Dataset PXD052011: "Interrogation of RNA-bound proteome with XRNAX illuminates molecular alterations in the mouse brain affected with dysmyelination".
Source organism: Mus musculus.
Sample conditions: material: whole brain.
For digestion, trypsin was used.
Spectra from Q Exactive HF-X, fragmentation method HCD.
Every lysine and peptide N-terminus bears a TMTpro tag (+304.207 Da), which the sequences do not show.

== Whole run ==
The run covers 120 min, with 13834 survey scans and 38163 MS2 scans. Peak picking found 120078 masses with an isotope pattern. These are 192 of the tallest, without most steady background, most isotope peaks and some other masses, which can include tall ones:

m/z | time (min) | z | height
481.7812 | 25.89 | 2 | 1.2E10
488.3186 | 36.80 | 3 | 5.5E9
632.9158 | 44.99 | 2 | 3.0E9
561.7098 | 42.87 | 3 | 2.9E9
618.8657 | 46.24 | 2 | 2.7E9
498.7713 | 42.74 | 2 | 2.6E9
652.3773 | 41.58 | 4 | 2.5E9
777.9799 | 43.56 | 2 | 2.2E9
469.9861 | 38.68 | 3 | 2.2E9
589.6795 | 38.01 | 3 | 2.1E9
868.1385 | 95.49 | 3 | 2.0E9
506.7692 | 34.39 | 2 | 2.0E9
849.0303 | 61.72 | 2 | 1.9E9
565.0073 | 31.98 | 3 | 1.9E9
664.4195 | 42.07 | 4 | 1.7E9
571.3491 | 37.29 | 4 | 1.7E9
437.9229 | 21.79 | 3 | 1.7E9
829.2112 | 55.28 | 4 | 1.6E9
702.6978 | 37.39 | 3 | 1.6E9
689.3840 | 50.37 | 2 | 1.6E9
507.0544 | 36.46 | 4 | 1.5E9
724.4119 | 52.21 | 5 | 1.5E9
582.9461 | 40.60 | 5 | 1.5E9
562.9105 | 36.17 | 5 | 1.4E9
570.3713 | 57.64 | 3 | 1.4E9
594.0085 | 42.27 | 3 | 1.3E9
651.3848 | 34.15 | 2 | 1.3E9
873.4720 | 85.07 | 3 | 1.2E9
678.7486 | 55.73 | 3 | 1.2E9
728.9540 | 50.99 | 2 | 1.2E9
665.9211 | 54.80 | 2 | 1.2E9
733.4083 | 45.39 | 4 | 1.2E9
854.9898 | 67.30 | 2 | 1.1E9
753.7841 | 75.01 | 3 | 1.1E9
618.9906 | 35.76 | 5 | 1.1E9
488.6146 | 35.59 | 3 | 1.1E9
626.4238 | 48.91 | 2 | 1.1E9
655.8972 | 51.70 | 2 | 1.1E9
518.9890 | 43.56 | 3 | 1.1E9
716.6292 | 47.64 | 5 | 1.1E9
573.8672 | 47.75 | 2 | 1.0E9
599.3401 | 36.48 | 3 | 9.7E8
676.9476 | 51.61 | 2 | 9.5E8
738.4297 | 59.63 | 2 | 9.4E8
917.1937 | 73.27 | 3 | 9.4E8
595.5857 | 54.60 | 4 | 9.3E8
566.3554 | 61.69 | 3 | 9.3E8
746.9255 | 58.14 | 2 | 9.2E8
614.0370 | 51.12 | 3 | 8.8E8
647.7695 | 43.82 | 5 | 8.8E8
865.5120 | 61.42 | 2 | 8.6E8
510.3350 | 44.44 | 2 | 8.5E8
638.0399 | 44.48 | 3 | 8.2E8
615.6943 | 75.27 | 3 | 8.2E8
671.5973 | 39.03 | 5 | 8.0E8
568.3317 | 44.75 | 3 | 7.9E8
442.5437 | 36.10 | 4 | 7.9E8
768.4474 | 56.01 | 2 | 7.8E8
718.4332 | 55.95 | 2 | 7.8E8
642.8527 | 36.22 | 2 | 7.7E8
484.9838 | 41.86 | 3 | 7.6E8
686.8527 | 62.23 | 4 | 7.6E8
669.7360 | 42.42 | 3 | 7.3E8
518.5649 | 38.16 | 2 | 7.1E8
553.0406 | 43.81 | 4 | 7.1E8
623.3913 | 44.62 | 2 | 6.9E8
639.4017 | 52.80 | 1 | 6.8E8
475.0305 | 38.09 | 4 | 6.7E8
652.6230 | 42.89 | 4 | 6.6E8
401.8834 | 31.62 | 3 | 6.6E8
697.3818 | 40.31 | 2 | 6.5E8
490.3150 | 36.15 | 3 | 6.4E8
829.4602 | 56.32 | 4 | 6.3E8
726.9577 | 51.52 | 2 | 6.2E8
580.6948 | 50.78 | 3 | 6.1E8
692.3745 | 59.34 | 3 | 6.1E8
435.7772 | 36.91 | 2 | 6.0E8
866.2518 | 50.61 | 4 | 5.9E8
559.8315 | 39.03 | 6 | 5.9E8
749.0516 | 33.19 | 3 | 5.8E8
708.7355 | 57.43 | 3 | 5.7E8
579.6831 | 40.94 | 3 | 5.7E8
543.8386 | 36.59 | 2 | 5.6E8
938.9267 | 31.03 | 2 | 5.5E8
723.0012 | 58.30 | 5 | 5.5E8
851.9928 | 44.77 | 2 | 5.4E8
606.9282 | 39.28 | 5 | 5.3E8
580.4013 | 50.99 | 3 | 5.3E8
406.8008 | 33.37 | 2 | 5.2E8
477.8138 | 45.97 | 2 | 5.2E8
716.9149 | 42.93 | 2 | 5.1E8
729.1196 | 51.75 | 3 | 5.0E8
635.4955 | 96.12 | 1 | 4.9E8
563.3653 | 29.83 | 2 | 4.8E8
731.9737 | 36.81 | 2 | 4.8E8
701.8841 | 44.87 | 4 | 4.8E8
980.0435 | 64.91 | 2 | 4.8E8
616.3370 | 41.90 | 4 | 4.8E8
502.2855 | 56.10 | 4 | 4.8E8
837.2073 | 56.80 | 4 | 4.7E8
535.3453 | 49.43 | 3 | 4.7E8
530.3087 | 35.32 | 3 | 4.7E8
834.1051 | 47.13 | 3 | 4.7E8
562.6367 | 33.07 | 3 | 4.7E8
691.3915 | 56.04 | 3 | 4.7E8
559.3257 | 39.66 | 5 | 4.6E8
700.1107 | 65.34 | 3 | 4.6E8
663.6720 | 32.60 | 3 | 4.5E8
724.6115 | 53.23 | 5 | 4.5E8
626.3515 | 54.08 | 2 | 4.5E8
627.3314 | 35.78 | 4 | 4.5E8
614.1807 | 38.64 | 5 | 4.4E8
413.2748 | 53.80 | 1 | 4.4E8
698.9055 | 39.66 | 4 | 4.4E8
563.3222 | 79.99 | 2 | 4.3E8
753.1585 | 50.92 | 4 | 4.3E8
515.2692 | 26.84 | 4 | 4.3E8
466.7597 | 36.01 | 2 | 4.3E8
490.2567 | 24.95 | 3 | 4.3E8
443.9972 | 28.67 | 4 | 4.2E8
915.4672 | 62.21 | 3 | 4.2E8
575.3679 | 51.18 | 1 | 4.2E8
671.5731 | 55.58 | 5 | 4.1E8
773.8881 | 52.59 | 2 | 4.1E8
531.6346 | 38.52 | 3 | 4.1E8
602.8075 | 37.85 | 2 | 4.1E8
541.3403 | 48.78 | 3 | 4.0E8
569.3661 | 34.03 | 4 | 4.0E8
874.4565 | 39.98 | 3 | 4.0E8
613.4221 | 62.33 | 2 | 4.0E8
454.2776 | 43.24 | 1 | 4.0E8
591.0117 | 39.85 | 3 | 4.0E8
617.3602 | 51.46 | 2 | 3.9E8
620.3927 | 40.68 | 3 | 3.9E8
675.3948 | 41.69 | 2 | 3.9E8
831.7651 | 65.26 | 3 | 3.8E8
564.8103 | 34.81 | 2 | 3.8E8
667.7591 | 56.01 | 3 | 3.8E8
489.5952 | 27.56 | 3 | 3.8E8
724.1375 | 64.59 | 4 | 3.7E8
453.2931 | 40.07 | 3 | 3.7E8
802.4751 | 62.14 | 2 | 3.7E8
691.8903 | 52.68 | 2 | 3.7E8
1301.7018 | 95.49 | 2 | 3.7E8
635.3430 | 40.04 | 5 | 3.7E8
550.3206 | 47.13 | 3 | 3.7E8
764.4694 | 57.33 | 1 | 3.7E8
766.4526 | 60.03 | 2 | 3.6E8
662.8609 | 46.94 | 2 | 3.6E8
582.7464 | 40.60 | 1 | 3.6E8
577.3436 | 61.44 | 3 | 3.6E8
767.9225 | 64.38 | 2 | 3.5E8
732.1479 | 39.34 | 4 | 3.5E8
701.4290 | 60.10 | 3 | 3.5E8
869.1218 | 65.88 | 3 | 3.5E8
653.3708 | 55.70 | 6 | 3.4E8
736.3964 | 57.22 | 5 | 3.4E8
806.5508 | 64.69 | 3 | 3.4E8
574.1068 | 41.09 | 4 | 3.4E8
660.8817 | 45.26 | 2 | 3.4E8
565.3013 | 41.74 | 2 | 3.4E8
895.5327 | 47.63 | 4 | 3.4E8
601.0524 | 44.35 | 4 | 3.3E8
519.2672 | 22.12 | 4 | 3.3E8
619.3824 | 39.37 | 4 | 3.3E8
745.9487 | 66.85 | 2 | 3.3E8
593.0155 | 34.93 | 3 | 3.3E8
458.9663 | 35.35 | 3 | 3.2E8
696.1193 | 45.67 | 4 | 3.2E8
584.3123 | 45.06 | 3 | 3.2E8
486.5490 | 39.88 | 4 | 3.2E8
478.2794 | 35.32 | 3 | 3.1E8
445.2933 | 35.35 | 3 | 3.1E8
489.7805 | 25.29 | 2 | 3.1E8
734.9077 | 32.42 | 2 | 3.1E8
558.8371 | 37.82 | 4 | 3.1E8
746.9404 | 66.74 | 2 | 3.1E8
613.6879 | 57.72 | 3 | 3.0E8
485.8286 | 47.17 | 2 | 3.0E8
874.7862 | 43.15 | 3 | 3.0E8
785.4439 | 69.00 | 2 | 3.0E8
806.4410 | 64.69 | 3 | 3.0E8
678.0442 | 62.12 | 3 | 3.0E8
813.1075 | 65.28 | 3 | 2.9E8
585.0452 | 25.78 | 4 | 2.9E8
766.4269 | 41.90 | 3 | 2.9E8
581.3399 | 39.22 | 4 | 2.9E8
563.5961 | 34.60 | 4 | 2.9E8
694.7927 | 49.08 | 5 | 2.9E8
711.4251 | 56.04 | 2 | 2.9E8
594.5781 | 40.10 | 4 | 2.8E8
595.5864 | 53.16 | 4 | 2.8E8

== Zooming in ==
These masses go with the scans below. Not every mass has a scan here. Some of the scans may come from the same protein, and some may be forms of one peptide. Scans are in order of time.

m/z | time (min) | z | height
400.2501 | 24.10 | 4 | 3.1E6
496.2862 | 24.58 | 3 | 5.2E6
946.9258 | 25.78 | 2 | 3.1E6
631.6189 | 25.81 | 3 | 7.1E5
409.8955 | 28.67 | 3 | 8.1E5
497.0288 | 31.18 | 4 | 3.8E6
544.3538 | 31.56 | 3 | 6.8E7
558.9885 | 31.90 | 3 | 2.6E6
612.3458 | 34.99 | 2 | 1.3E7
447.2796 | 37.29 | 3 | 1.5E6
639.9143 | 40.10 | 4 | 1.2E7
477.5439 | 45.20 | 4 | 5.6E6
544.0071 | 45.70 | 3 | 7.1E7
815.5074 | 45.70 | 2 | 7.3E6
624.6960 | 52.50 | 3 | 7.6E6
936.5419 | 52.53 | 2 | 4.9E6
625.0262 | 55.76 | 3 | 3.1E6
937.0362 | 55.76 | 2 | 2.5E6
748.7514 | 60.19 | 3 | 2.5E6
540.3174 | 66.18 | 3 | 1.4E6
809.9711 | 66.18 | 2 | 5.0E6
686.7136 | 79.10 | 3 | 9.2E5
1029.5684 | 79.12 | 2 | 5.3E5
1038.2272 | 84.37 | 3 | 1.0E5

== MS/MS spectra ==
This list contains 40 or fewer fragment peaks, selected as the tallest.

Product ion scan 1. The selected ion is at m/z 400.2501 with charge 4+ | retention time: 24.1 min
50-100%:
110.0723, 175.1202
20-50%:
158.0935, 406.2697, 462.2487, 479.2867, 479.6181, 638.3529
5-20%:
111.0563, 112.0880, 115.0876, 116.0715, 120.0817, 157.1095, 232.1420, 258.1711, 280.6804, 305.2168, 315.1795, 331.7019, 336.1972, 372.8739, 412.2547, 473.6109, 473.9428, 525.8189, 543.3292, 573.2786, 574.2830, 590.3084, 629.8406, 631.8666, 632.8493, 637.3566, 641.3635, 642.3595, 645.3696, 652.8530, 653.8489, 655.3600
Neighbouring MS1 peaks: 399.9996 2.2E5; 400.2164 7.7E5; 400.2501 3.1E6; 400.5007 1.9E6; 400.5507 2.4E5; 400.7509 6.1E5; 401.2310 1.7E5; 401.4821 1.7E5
Proposed peptide: SRNLTKDR (prob. 98%)
Ions assigned: y1 +R 175.12; y4(2+) +TKD 412.25; y6(2+) +NL 525.82; b3(2+) +SRN 331.70; y1-18 157.11; y1-17 158.09; b3-17 645.37; imm. R-17 112.09; cleaved tag 305.22

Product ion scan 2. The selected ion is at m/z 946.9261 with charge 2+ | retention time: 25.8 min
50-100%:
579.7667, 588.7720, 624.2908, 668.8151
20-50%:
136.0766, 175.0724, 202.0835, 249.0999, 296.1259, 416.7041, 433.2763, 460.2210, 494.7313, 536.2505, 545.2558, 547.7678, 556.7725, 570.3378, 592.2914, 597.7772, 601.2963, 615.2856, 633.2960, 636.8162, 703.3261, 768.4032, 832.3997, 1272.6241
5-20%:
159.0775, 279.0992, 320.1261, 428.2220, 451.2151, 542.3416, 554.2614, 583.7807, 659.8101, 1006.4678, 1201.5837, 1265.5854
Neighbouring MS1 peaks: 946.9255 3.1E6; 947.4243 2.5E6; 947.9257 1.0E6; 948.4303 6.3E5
Proposed peptide: QHM(+15.99)DSSTSAASSSNY (prob. 99%)
Ions assigned: y2 +NY 296.13; b1 +Q 433.28; b2 +H 570.34; b4 +M(+15.99)D 832.40; b6 +SS 1006.47; b7(2+) +T 554.26; b8(2+) +S 597.78; b9 +A 1265.59; b9(2+) 633.30; b10(2+) +A 668.82; y2-17 279.10; b4-64 768.40; b7-18(2+) 545.26; b8-18(2+) 588.77; b9-64 1201.58; b9-18(2+) 624.29; b10-64 1272.62; b10-18(2+) 659.81; b11-18(2+) 703.33; a2 542.34; int(SA) 159.08; int(SS) 175.07; int(SN) 202.08; imm. Y 136.08

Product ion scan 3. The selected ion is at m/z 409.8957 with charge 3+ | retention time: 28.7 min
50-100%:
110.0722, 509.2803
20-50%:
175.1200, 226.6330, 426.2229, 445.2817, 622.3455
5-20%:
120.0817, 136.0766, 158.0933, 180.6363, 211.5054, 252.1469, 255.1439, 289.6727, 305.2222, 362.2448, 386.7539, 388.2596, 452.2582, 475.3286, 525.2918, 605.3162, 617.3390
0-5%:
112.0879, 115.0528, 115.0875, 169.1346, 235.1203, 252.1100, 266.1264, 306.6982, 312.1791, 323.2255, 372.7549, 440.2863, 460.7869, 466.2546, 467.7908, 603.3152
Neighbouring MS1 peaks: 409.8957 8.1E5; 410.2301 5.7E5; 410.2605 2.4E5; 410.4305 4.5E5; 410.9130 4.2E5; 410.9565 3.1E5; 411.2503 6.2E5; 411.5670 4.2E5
Proposed peptide: M(+15.99)GPPVGGHR (prob. 99%)
Ions assigned: y1 +R 175.12; y2 +H 312.18; y4 +GG 426.22; y5 +V 525.29; y6 +P 622.35; y1-17 158.09; y6-17 605.32; int(GGH) 252.11; imm. H 110.07; imm. R-17 112.09

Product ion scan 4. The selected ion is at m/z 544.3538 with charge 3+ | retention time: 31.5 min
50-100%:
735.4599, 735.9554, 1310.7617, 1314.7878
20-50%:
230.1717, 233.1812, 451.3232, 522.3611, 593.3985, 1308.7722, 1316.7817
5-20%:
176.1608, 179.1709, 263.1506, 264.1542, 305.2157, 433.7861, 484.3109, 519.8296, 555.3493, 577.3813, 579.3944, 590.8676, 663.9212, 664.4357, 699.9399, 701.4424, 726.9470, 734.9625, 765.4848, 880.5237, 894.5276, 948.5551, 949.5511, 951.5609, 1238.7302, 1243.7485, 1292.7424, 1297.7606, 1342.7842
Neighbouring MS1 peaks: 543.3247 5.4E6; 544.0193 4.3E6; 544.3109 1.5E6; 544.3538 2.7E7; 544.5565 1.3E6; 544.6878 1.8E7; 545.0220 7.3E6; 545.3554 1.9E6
Proposed peptide: KETAAAK (prob. 99%)
Ions assigned: y1 +K 451.32; y2 +A 522.36; y3 +A 593.40; y4 +A 664.44; y5 +T 765.48; y6 +E 894.53; b2(2+) +KE 433.79; b3(2+) +T 484.31; b4(2+) +A 519.83; b5(2+) +A 555.35; b6(2+) +A 590.87; cleaved tag 305.22

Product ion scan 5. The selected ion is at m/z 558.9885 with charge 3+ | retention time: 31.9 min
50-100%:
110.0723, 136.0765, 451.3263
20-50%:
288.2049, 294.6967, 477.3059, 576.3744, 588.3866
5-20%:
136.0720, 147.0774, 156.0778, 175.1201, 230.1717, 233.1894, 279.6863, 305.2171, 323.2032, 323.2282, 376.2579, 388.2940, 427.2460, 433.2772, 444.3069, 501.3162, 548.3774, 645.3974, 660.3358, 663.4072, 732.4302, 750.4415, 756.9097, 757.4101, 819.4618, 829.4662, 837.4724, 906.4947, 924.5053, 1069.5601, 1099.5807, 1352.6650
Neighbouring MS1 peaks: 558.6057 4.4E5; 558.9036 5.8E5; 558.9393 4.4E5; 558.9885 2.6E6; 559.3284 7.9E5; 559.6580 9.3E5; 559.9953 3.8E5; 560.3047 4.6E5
Proposed peptide: ATVSSSSYHK (prob. 99%)
Ions assigned: y1 +K 451.33; y2 +H 588.39; y2(2+) 294.70; y7 1099.58; b1 +A 376.26; b2 +T 477.31; b3 +V 576.37; b4 +S 663.41; b5 +S 750.44; b6 +S 837.47; b7 +S 924.51; b4-18 645.40; b5-18 732.43; b6-18 819.46; b7-18 906.49; b8-18 1069.56; a3 548.38; imm. H 110.07; imm. Y 136.08; cleaved tag 305.22

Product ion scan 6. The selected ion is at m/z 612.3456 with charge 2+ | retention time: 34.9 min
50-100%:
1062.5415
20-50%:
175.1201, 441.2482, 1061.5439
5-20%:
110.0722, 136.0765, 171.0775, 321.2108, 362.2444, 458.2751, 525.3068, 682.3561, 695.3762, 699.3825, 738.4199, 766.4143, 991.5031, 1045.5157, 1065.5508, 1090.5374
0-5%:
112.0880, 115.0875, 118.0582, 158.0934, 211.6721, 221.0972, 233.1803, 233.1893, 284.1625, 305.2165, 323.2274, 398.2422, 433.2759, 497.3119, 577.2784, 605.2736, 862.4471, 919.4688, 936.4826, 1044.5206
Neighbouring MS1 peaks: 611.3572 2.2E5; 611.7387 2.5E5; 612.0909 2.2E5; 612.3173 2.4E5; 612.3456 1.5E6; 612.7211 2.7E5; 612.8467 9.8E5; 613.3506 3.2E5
Proposed peptide: GYP(+15.99)GAP(+15.99)GLR (prob. 75%)
Ions assigned: y1 +R 175.12; y4 +P(+15.99)GL 458.28; y7 +P(+15.99)GA 699.38; y8 +Y 862.45; b2 +GY 525.31; b4 +P(+15.99)G 695.38; b5 +A 766.41; b7 +P(+15.99)G 936.48; y1-17 158.09; y4-17 441.25; y7-17 682.36; a2 497.31; a5 738.42; int(P(+15.99)GL) 284.16; imm. R-17 112.09; imm. Y 136.08; cleaved tag 305.22

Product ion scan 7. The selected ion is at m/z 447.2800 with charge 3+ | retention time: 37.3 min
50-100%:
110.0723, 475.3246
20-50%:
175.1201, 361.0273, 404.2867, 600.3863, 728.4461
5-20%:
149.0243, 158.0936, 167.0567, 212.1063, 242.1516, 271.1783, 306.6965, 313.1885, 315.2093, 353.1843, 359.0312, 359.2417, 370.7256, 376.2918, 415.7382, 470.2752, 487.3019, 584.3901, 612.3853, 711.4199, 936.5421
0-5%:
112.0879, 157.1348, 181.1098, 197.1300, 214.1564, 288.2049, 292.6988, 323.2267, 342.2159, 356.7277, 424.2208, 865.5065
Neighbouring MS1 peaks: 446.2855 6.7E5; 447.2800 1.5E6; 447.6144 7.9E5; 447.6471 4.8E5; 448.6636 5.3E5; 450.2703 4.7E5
Proposed peptide: VAHQLQALR (prob. 99%)
Ions assigned: y1 +R 175.12; y2 +L 288.20; y3 +A 359.24; y4 +Q 487.30; y5 +L 600.39; y6 +Q 728.45; y7 +H 865.51; y8 +A 936.54; b1 +V 404.29; b2 +A 475.32; b3 +H 612.39; b3(2+) 306.70; b4(2+) +Q 370.73; y1-17 158.09; y2-17 271.18; y3-17 342.22; y4-17 470.28; y6-17 711.42; a1 376.29; a3 584.39; int(QL-28) 214.16; int(QL) 242.15; int(LQA) 313.19; imm. H 110.07; imm. R-17 112.09

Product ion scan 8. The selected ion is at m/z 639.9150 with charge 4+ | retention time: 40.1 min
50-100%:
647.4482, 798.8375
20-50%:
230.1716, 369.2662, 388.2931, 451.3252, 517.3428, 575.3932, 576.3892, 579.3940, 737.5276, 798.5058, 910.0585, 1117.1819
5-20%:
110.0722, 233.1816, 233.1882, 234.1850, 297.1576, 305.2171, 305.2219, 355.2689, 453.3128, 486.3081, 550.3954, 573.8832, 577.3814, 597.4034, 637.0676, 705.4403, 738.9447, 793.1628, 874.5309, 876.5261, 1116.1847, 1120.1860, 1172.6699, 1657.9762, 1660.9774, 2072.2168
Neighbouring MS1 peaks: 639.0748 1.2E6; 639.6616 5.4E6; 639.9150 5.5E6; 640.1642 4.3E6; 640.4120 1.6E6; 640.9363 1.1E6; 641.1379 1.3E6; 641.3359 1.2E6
Proposed peptide: KPAQLSENKPVK isolated at M+1 (prob. 99%)
Ions assigned: y1 +K 451.33; y2 +V 550.40; y3 +P 647.45; y5(2+) +NK 597.40; y7(2+) +SE 705.44; y11(2+) 910.06; b1 +K 737.53; b1(2+) 369.27; b3(2+) +PA 453.31; b4(2+) +Q 517.34; b5(2+) +L 573.88; b8(2+) +SEN 738.94; b9(3+) +K 637.07; int(PAQ) 297.16; cleaved tag 305.22

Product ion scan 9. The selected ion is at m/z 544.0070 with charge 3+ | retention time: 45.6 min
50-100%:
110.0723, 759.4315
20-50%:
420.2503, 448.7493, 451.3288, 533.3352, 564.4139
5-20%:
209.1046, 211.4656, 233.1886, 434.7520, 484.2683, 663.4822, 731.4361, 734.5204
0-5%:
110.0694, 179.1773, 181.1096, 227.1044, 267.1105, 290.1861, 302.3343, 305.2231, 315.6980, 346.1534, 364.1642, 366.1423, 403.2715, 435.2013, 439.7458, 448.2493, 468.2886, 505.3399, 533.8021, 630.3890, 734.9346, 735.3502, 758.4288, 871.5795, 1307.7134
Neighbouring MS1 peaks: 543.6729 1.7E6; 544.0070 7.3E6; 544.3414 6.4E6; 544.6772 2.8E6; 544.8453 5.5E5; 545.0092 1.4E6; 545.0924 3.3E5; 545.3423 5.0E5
Proposed peptide: DLPEHAVLK (prob. 99%)
Ions assigned: y1 +K 451.33; y2 +L 564.41; y3 +V 663.48; y4 +A 734.52; y5 +H 871.58; b1 +D 420.25; b2 +L 533.34; b3 +P 630.39; b4 +E 759.43; b5(2+) +H 448.75; b6(2+) +A 484.27; b7(2+) +V 533.80; b5-18(2+) 439.75; a2 505.34; a4 731.44; int(HA-28) 181.11; int(HA) 209.10; int(PE) 227.10; int(EH) 267.11; int(PEH-18) 346.15; int(PEH) 364.16; imm. H 110.07

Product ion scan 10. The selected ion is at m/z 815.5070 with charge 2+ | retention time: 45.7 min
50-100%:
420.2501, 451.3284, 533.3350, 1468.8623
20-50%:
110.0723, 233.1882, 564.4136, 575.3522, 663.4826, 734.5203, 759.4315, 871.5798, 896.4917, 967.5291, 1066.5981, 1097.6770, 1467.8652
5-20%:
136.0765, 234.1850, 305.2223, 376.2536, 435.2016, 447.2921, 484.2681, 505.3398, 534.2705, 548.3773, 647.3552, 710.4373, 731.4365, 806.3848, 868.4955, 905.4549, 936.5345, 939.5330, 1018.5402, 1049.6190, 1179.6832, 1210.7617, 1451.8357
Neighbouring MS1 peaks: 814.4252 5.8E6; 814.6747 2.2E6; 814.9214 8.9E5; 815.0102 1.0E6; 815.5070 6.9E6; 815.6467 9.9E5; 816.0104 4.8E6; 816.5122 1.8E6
The same neutral mass as scan 9, at another charge and at about the same time. Shared peaks include that scan's b2, b4, b6(2+), y1, y2, y3, y4 and y5.
Proposed peptide: DLPEHAVLK (prob. 99%)
Ions assigned: y1 +K 451.33; y2 +L 564.41; y3 +V 663.48; y4 +A 734.52; y5 +H 871.58; y7 +PE 1097.68; y8 +L 1210.76; b1 +D 420.25; b2 +L 533.34; b4 +PE 759.43; b5 +H 896.49; b6 +A 967.53; b6(2+) 484.27; b7 +V 1066.60; b8 +L 1179.68; a2 505.34; a4 731.44; a5 868.50; a6 939.53; int(PEHA) 435.20; int(PEHAV) 534.27; int(PEHAVL) 647.36; imm. H 110.07

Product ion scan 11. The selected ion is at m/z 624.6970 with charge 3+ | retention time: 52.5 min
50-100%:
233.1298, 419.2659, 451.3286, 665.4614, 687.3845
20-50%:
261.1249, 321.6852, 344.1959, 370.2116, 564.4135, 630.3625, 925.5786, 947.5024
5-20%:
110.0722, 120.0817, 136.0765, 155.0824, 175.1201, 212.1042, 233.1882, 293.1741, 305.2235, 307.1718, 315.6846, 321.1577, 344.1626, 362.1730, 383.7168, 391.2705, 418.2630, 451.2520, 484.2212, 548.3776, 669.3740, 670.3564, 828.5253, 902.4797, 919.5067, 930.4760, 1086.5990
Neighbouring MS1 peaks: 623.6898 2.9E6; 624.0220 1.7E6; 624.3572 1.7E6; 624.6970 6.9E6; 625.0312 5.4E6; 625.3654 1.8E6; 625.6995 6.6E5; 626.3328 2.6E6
Proposed peptide: NPNGPYPYTLK (prob. 99%)
Ions assigned: y1 +K 451.33; y2 +L 564.41; y3 +T 665.46; y4 +Y 828.53; y5 +P 925.58; b1 +N 419.27; b3 +PN 630.36; b4 +G 687.38; b6 +PY 947.50; b4-18 669.37; b4-17 670.36; b6-17 930.48; a1 391.27; a6 919.51; int(GP) 155.08; int(PN) 212.10; int(PY-28) 233.13; int(PY) 261.12; imm. Y 136.08

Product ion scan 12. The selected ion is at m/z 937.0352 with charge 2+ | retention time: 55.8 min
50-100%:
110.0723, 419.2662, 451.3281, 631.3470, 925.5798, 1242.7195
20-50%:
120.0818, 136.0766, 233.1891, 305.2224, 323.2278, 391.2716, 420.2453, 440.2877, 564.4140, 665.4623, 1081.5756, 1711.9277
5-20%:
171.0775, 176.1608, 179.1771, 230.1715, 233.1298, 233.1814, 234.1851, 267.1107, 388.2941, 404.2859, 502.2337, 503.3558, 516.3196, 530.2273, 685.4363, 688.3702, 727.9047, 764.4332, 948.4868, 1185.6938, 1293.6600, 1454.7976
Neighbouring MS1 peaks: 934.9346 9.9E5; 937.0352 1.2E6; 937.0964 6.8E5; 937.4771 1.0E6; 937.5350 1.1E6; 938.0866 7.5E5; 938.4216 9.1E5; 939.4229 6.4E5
Relative to scan 11, the neutral mass is about 0.99 Da heavier. The peaks in common include that scan's b1, y1, y2, y3 and y5. Moved by the same mass: scan 11's b3 to 631.35, b4 to 688.37, b6 to 948.49.
Proposed peptide: NPN(+0.98)GPYPYTLK (prob. 99%)
Ions assigned: y1 +K 451.33; y2 +L 564.41; y3 +T 665.46; y5 +PY 925.58; y7 +PY 1185.69; y8 +G 1242.72; y10 +PN(+0.98) 1454.80; y10(2+) 727.90; b1 +N 419.27; b2 +P 516.32; b3 +N(+0.98) 631.35; b4 +G 688.37; b6 +PY 948.49; a1 391.27; imm. Y 136.08

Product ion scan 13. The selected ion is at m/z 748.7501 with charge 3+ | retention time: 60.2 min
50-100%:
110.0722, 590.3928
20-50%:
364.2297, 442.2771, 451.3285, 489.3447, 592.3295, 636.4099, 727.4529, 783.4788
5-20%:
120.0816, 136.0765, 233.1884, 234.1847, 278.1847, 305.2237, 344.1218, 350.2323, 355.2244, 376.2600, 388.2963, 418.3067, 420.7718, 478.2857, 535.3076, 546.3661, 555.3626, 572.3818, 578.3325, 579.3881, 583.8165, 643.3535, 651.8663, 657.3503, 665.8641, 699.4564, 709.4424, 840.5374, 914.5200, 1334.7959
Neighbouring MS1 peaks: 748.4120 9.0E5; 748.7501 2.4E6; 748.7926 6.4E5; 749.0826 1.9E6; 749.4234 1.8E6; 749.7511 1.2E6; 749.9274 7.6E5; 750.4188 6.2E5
Proposed peptide: AITHLN(+0.98)NNFMFGQK (prob. 90%); AITHLNN(+0.98)NFMFGQK (prob. 10%)
Positional isomers that this scan does not fully resolve.
Ions assigned (best match): y1 +K 451.33; y2 +Q 579.39; y3 +G 636.41; y4 +F 783.48; y5 +M 914.52; b1 +A 376.26; b2 +I 489.34; b3 +T 590.39; b4 +H 727.45; b4(2+) 364.23; b5 +L 840.54; b5(2+) 420.77; b6(2+) +N(+0.98) 478.29; b7(2+) +N 535.31; b8(2+) +N 592.33; b9(2+) +F 665.86; b3-18 572.38; b4-18 709.44; b4-18(2+) 355.22; b8-17(2+) 583.82; b9-17(2+) 657.35; a4 699.46; int(N(+0.98)NN) 344.12; imm. H 110.07; imm. F 120.08

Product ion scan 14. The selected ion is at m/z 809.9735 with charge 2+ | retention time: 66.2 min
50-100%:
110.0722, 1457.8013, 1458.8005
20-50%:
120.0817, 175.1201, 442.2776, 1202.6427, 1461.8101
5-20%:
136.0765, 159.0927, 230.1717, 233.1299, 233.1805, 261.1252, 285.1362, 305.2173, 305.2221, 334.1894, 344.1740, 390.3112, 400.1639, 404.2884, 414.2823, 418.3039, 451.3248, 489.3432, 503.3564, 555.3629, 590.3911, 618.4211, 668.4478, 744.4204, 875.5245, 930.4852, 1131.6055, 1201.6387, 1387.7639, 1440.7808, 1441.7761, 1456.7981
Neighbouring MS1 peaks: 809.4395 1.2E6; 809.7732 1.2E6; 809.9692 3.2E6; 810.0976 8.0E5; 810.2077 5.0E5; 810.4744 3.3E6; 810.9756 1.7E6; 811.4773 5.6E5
Proposed peptide: LATVGELQAAWR (prob. 99%)
Ions assigned: y1 +R 175.12; y6 744.42; y8 +GE 930.49; y11 +ATV 1201.64; b1 +L 418.30; b2 +A 489.34; b3 +T 590.39; b6 +VGE 875.52; y2-17 344.17; a1 390.31; imm. W 159.09; cleaved tag 305.22

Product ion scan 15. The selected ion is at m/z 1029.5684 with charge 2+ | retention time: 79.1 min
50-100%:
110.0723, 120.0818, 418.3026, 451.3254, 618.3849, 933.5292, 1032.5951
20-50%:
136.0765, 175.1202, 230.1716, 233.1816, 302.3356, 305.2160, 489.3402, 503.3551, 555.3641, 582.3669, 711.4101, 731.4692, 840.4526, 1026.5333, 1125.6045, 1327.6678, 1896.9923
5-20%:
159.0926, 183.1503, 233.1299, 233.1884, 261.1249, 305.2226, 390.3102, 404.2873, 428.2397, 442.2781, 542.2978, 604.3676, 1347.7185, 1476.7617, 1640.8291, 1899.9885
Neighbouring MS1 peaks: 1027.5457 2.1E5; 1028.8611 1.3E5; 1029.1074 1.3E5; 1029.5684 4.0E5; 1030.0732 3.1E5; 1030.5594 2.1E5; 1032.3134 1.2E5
Proposed peptide: LAEISDVWEEMK (prob. 99%)
Ions assigned: y1 +K 451.33; y2 +M 582.37; y3 +E 711.41; y4 +E 840.45; y5 +W 1026.53; y6 +V 1125.60; y8 +SD 1327.67; y11 +AEI 1640.83; b1 +L 418.30; b2 +A 489.34; b3 +E 618.38; b4 +I 731.47; b6 +SD 933.53; b7 +V 1032.60; b9 +WE 1347.72; b10 +E 1476.76; a1 390.31; imm. W 159.09; cleaved tag 305.22

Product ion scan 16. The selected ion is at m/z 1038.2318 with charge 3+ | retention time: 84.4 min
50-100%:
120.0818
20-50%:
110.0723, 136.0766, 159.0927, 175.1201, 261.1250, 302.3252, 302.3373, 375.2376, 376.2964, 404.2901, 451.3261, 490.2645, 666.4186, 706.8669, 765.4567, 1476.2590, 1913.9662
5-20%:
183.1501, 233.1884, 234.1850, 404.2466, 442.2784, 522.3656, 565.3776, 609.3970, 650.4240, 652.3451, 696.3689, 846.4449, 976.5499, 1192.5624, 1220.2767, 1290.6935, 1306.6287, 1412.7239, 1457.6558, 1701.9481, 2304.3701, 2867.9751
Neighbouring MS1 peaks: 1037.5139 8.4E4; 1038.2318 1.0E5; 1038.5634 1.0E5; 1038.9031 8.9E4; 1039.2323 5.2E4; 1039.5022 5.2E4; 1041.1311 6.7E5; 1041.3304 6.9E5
Proposed peptide: VFVDNFDRDPSLIWQYFGSAK (prob. 99%)
Ions assigned: y1 +K 451.33; y2 +A 522.37; y3 +S 609.40; y4 +G 666.42; y6 +YF 976.55; y8 +WQ 1290.69; b1 +V 404.29; b3 +FV 650.42; b4 +D 765.46; b9 1412.72; b9(2+) 706.87; b12-18(2+) 846.44; a1 376.30; imm. F 120.08; imm. Y 136.08; imm. W 159.09

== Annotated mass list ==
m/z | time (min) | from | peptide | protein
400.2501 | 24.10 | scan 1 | SRNLTKDR | RNASE1 of Bos taurus, a contaminant
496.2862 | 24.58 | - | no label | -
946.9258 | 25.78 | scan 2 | QHM(+15.99)DSSTSAASSSNY | RNASE1 of Bos taurus, a contaminant
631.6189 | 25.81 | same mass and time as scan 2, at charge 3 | QHM(+15.99)DSSTSAASSSNY | RNASE1 of Bos taurus, a contaminant
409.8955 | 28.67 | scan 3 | M(+15.99)GPPVGGHR | Hnrnpl
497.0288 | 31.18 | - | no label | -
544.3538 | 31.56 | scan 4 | KETAAAK | RNASE1 of Bos taurus, a contaminant
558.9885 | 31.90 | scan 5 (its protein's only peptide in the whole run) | ATVSSSSYHK | Nktr (rests on one peptide)
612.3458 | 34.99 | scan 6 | GYP(+15.99)GAP(+15.99)GLR (uncertain) | Col4a1, if the peptide is right
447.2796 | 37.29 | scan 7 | VAHQLQALR | Chga
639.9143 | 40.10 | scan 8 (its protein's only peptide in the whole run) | KPAQLSENKPVK isolated at M+1 | Nktr (rests on one peptide)
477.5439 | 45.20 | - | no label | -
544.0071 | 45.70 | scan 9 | DLPEHAVLK | Hnrnpu
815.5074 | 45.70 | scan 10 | DLPEHAVLK | Hnrnpu
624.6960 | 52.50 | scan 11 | NPNGPYPYTLK | Hnrnpl
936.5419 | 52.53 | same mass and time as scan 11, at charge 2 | NPNGPYPYTLK | Hnrnpl
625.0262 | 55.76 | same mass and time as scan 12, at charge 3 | NPN(+0.98)GPYPYTLK | Hnrnpl
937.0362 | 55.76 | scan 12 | NPN(+0.98)GPYPYTLK | Hnrnpl
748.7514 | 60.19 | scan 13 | AITHLN(+0.98)NNFMFGQK (site uncertain) | Hnrnpl
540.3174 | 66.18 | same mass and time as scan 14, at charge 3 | LATVGELQAAWR | Vcan
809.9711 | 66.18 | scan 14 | LATVGELQAAWR | Vcan
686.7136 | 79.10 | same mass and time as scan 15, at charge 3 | LAEISDVWEEMK | Sptbn1
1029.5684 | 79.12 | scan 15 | LAEISDVWEEMK | Sptbn1
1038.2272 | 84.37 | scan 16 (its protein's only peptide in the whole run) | VFVDNFDRDPSLIWQYFGSAK | Cacna2d3 (rests on one peptide)

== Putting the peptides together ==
- Scans 1, 2 and 4: 3 peptides of Ribonuclease pancreatic (RNASE1, P61823, Bos taurus), a common contaminant. These scans cover residues 27-33, 37-51 and 58-65 of its 150 residues.
- Scans 3, 11, 12 and 13: 3 peptides of Heterogeneous nuclear ribonucleoprotein L (Hnrnpl, Q8R081). These scans cover residues 342-350, 432-445 and 566-576 of its 586 residues.
- Scans 5 and 8: 2 peptides of NK-tumor recognition protein (Nktr, P30415). These scans cover residues 568-579 and 655-664 of its 1453 residues.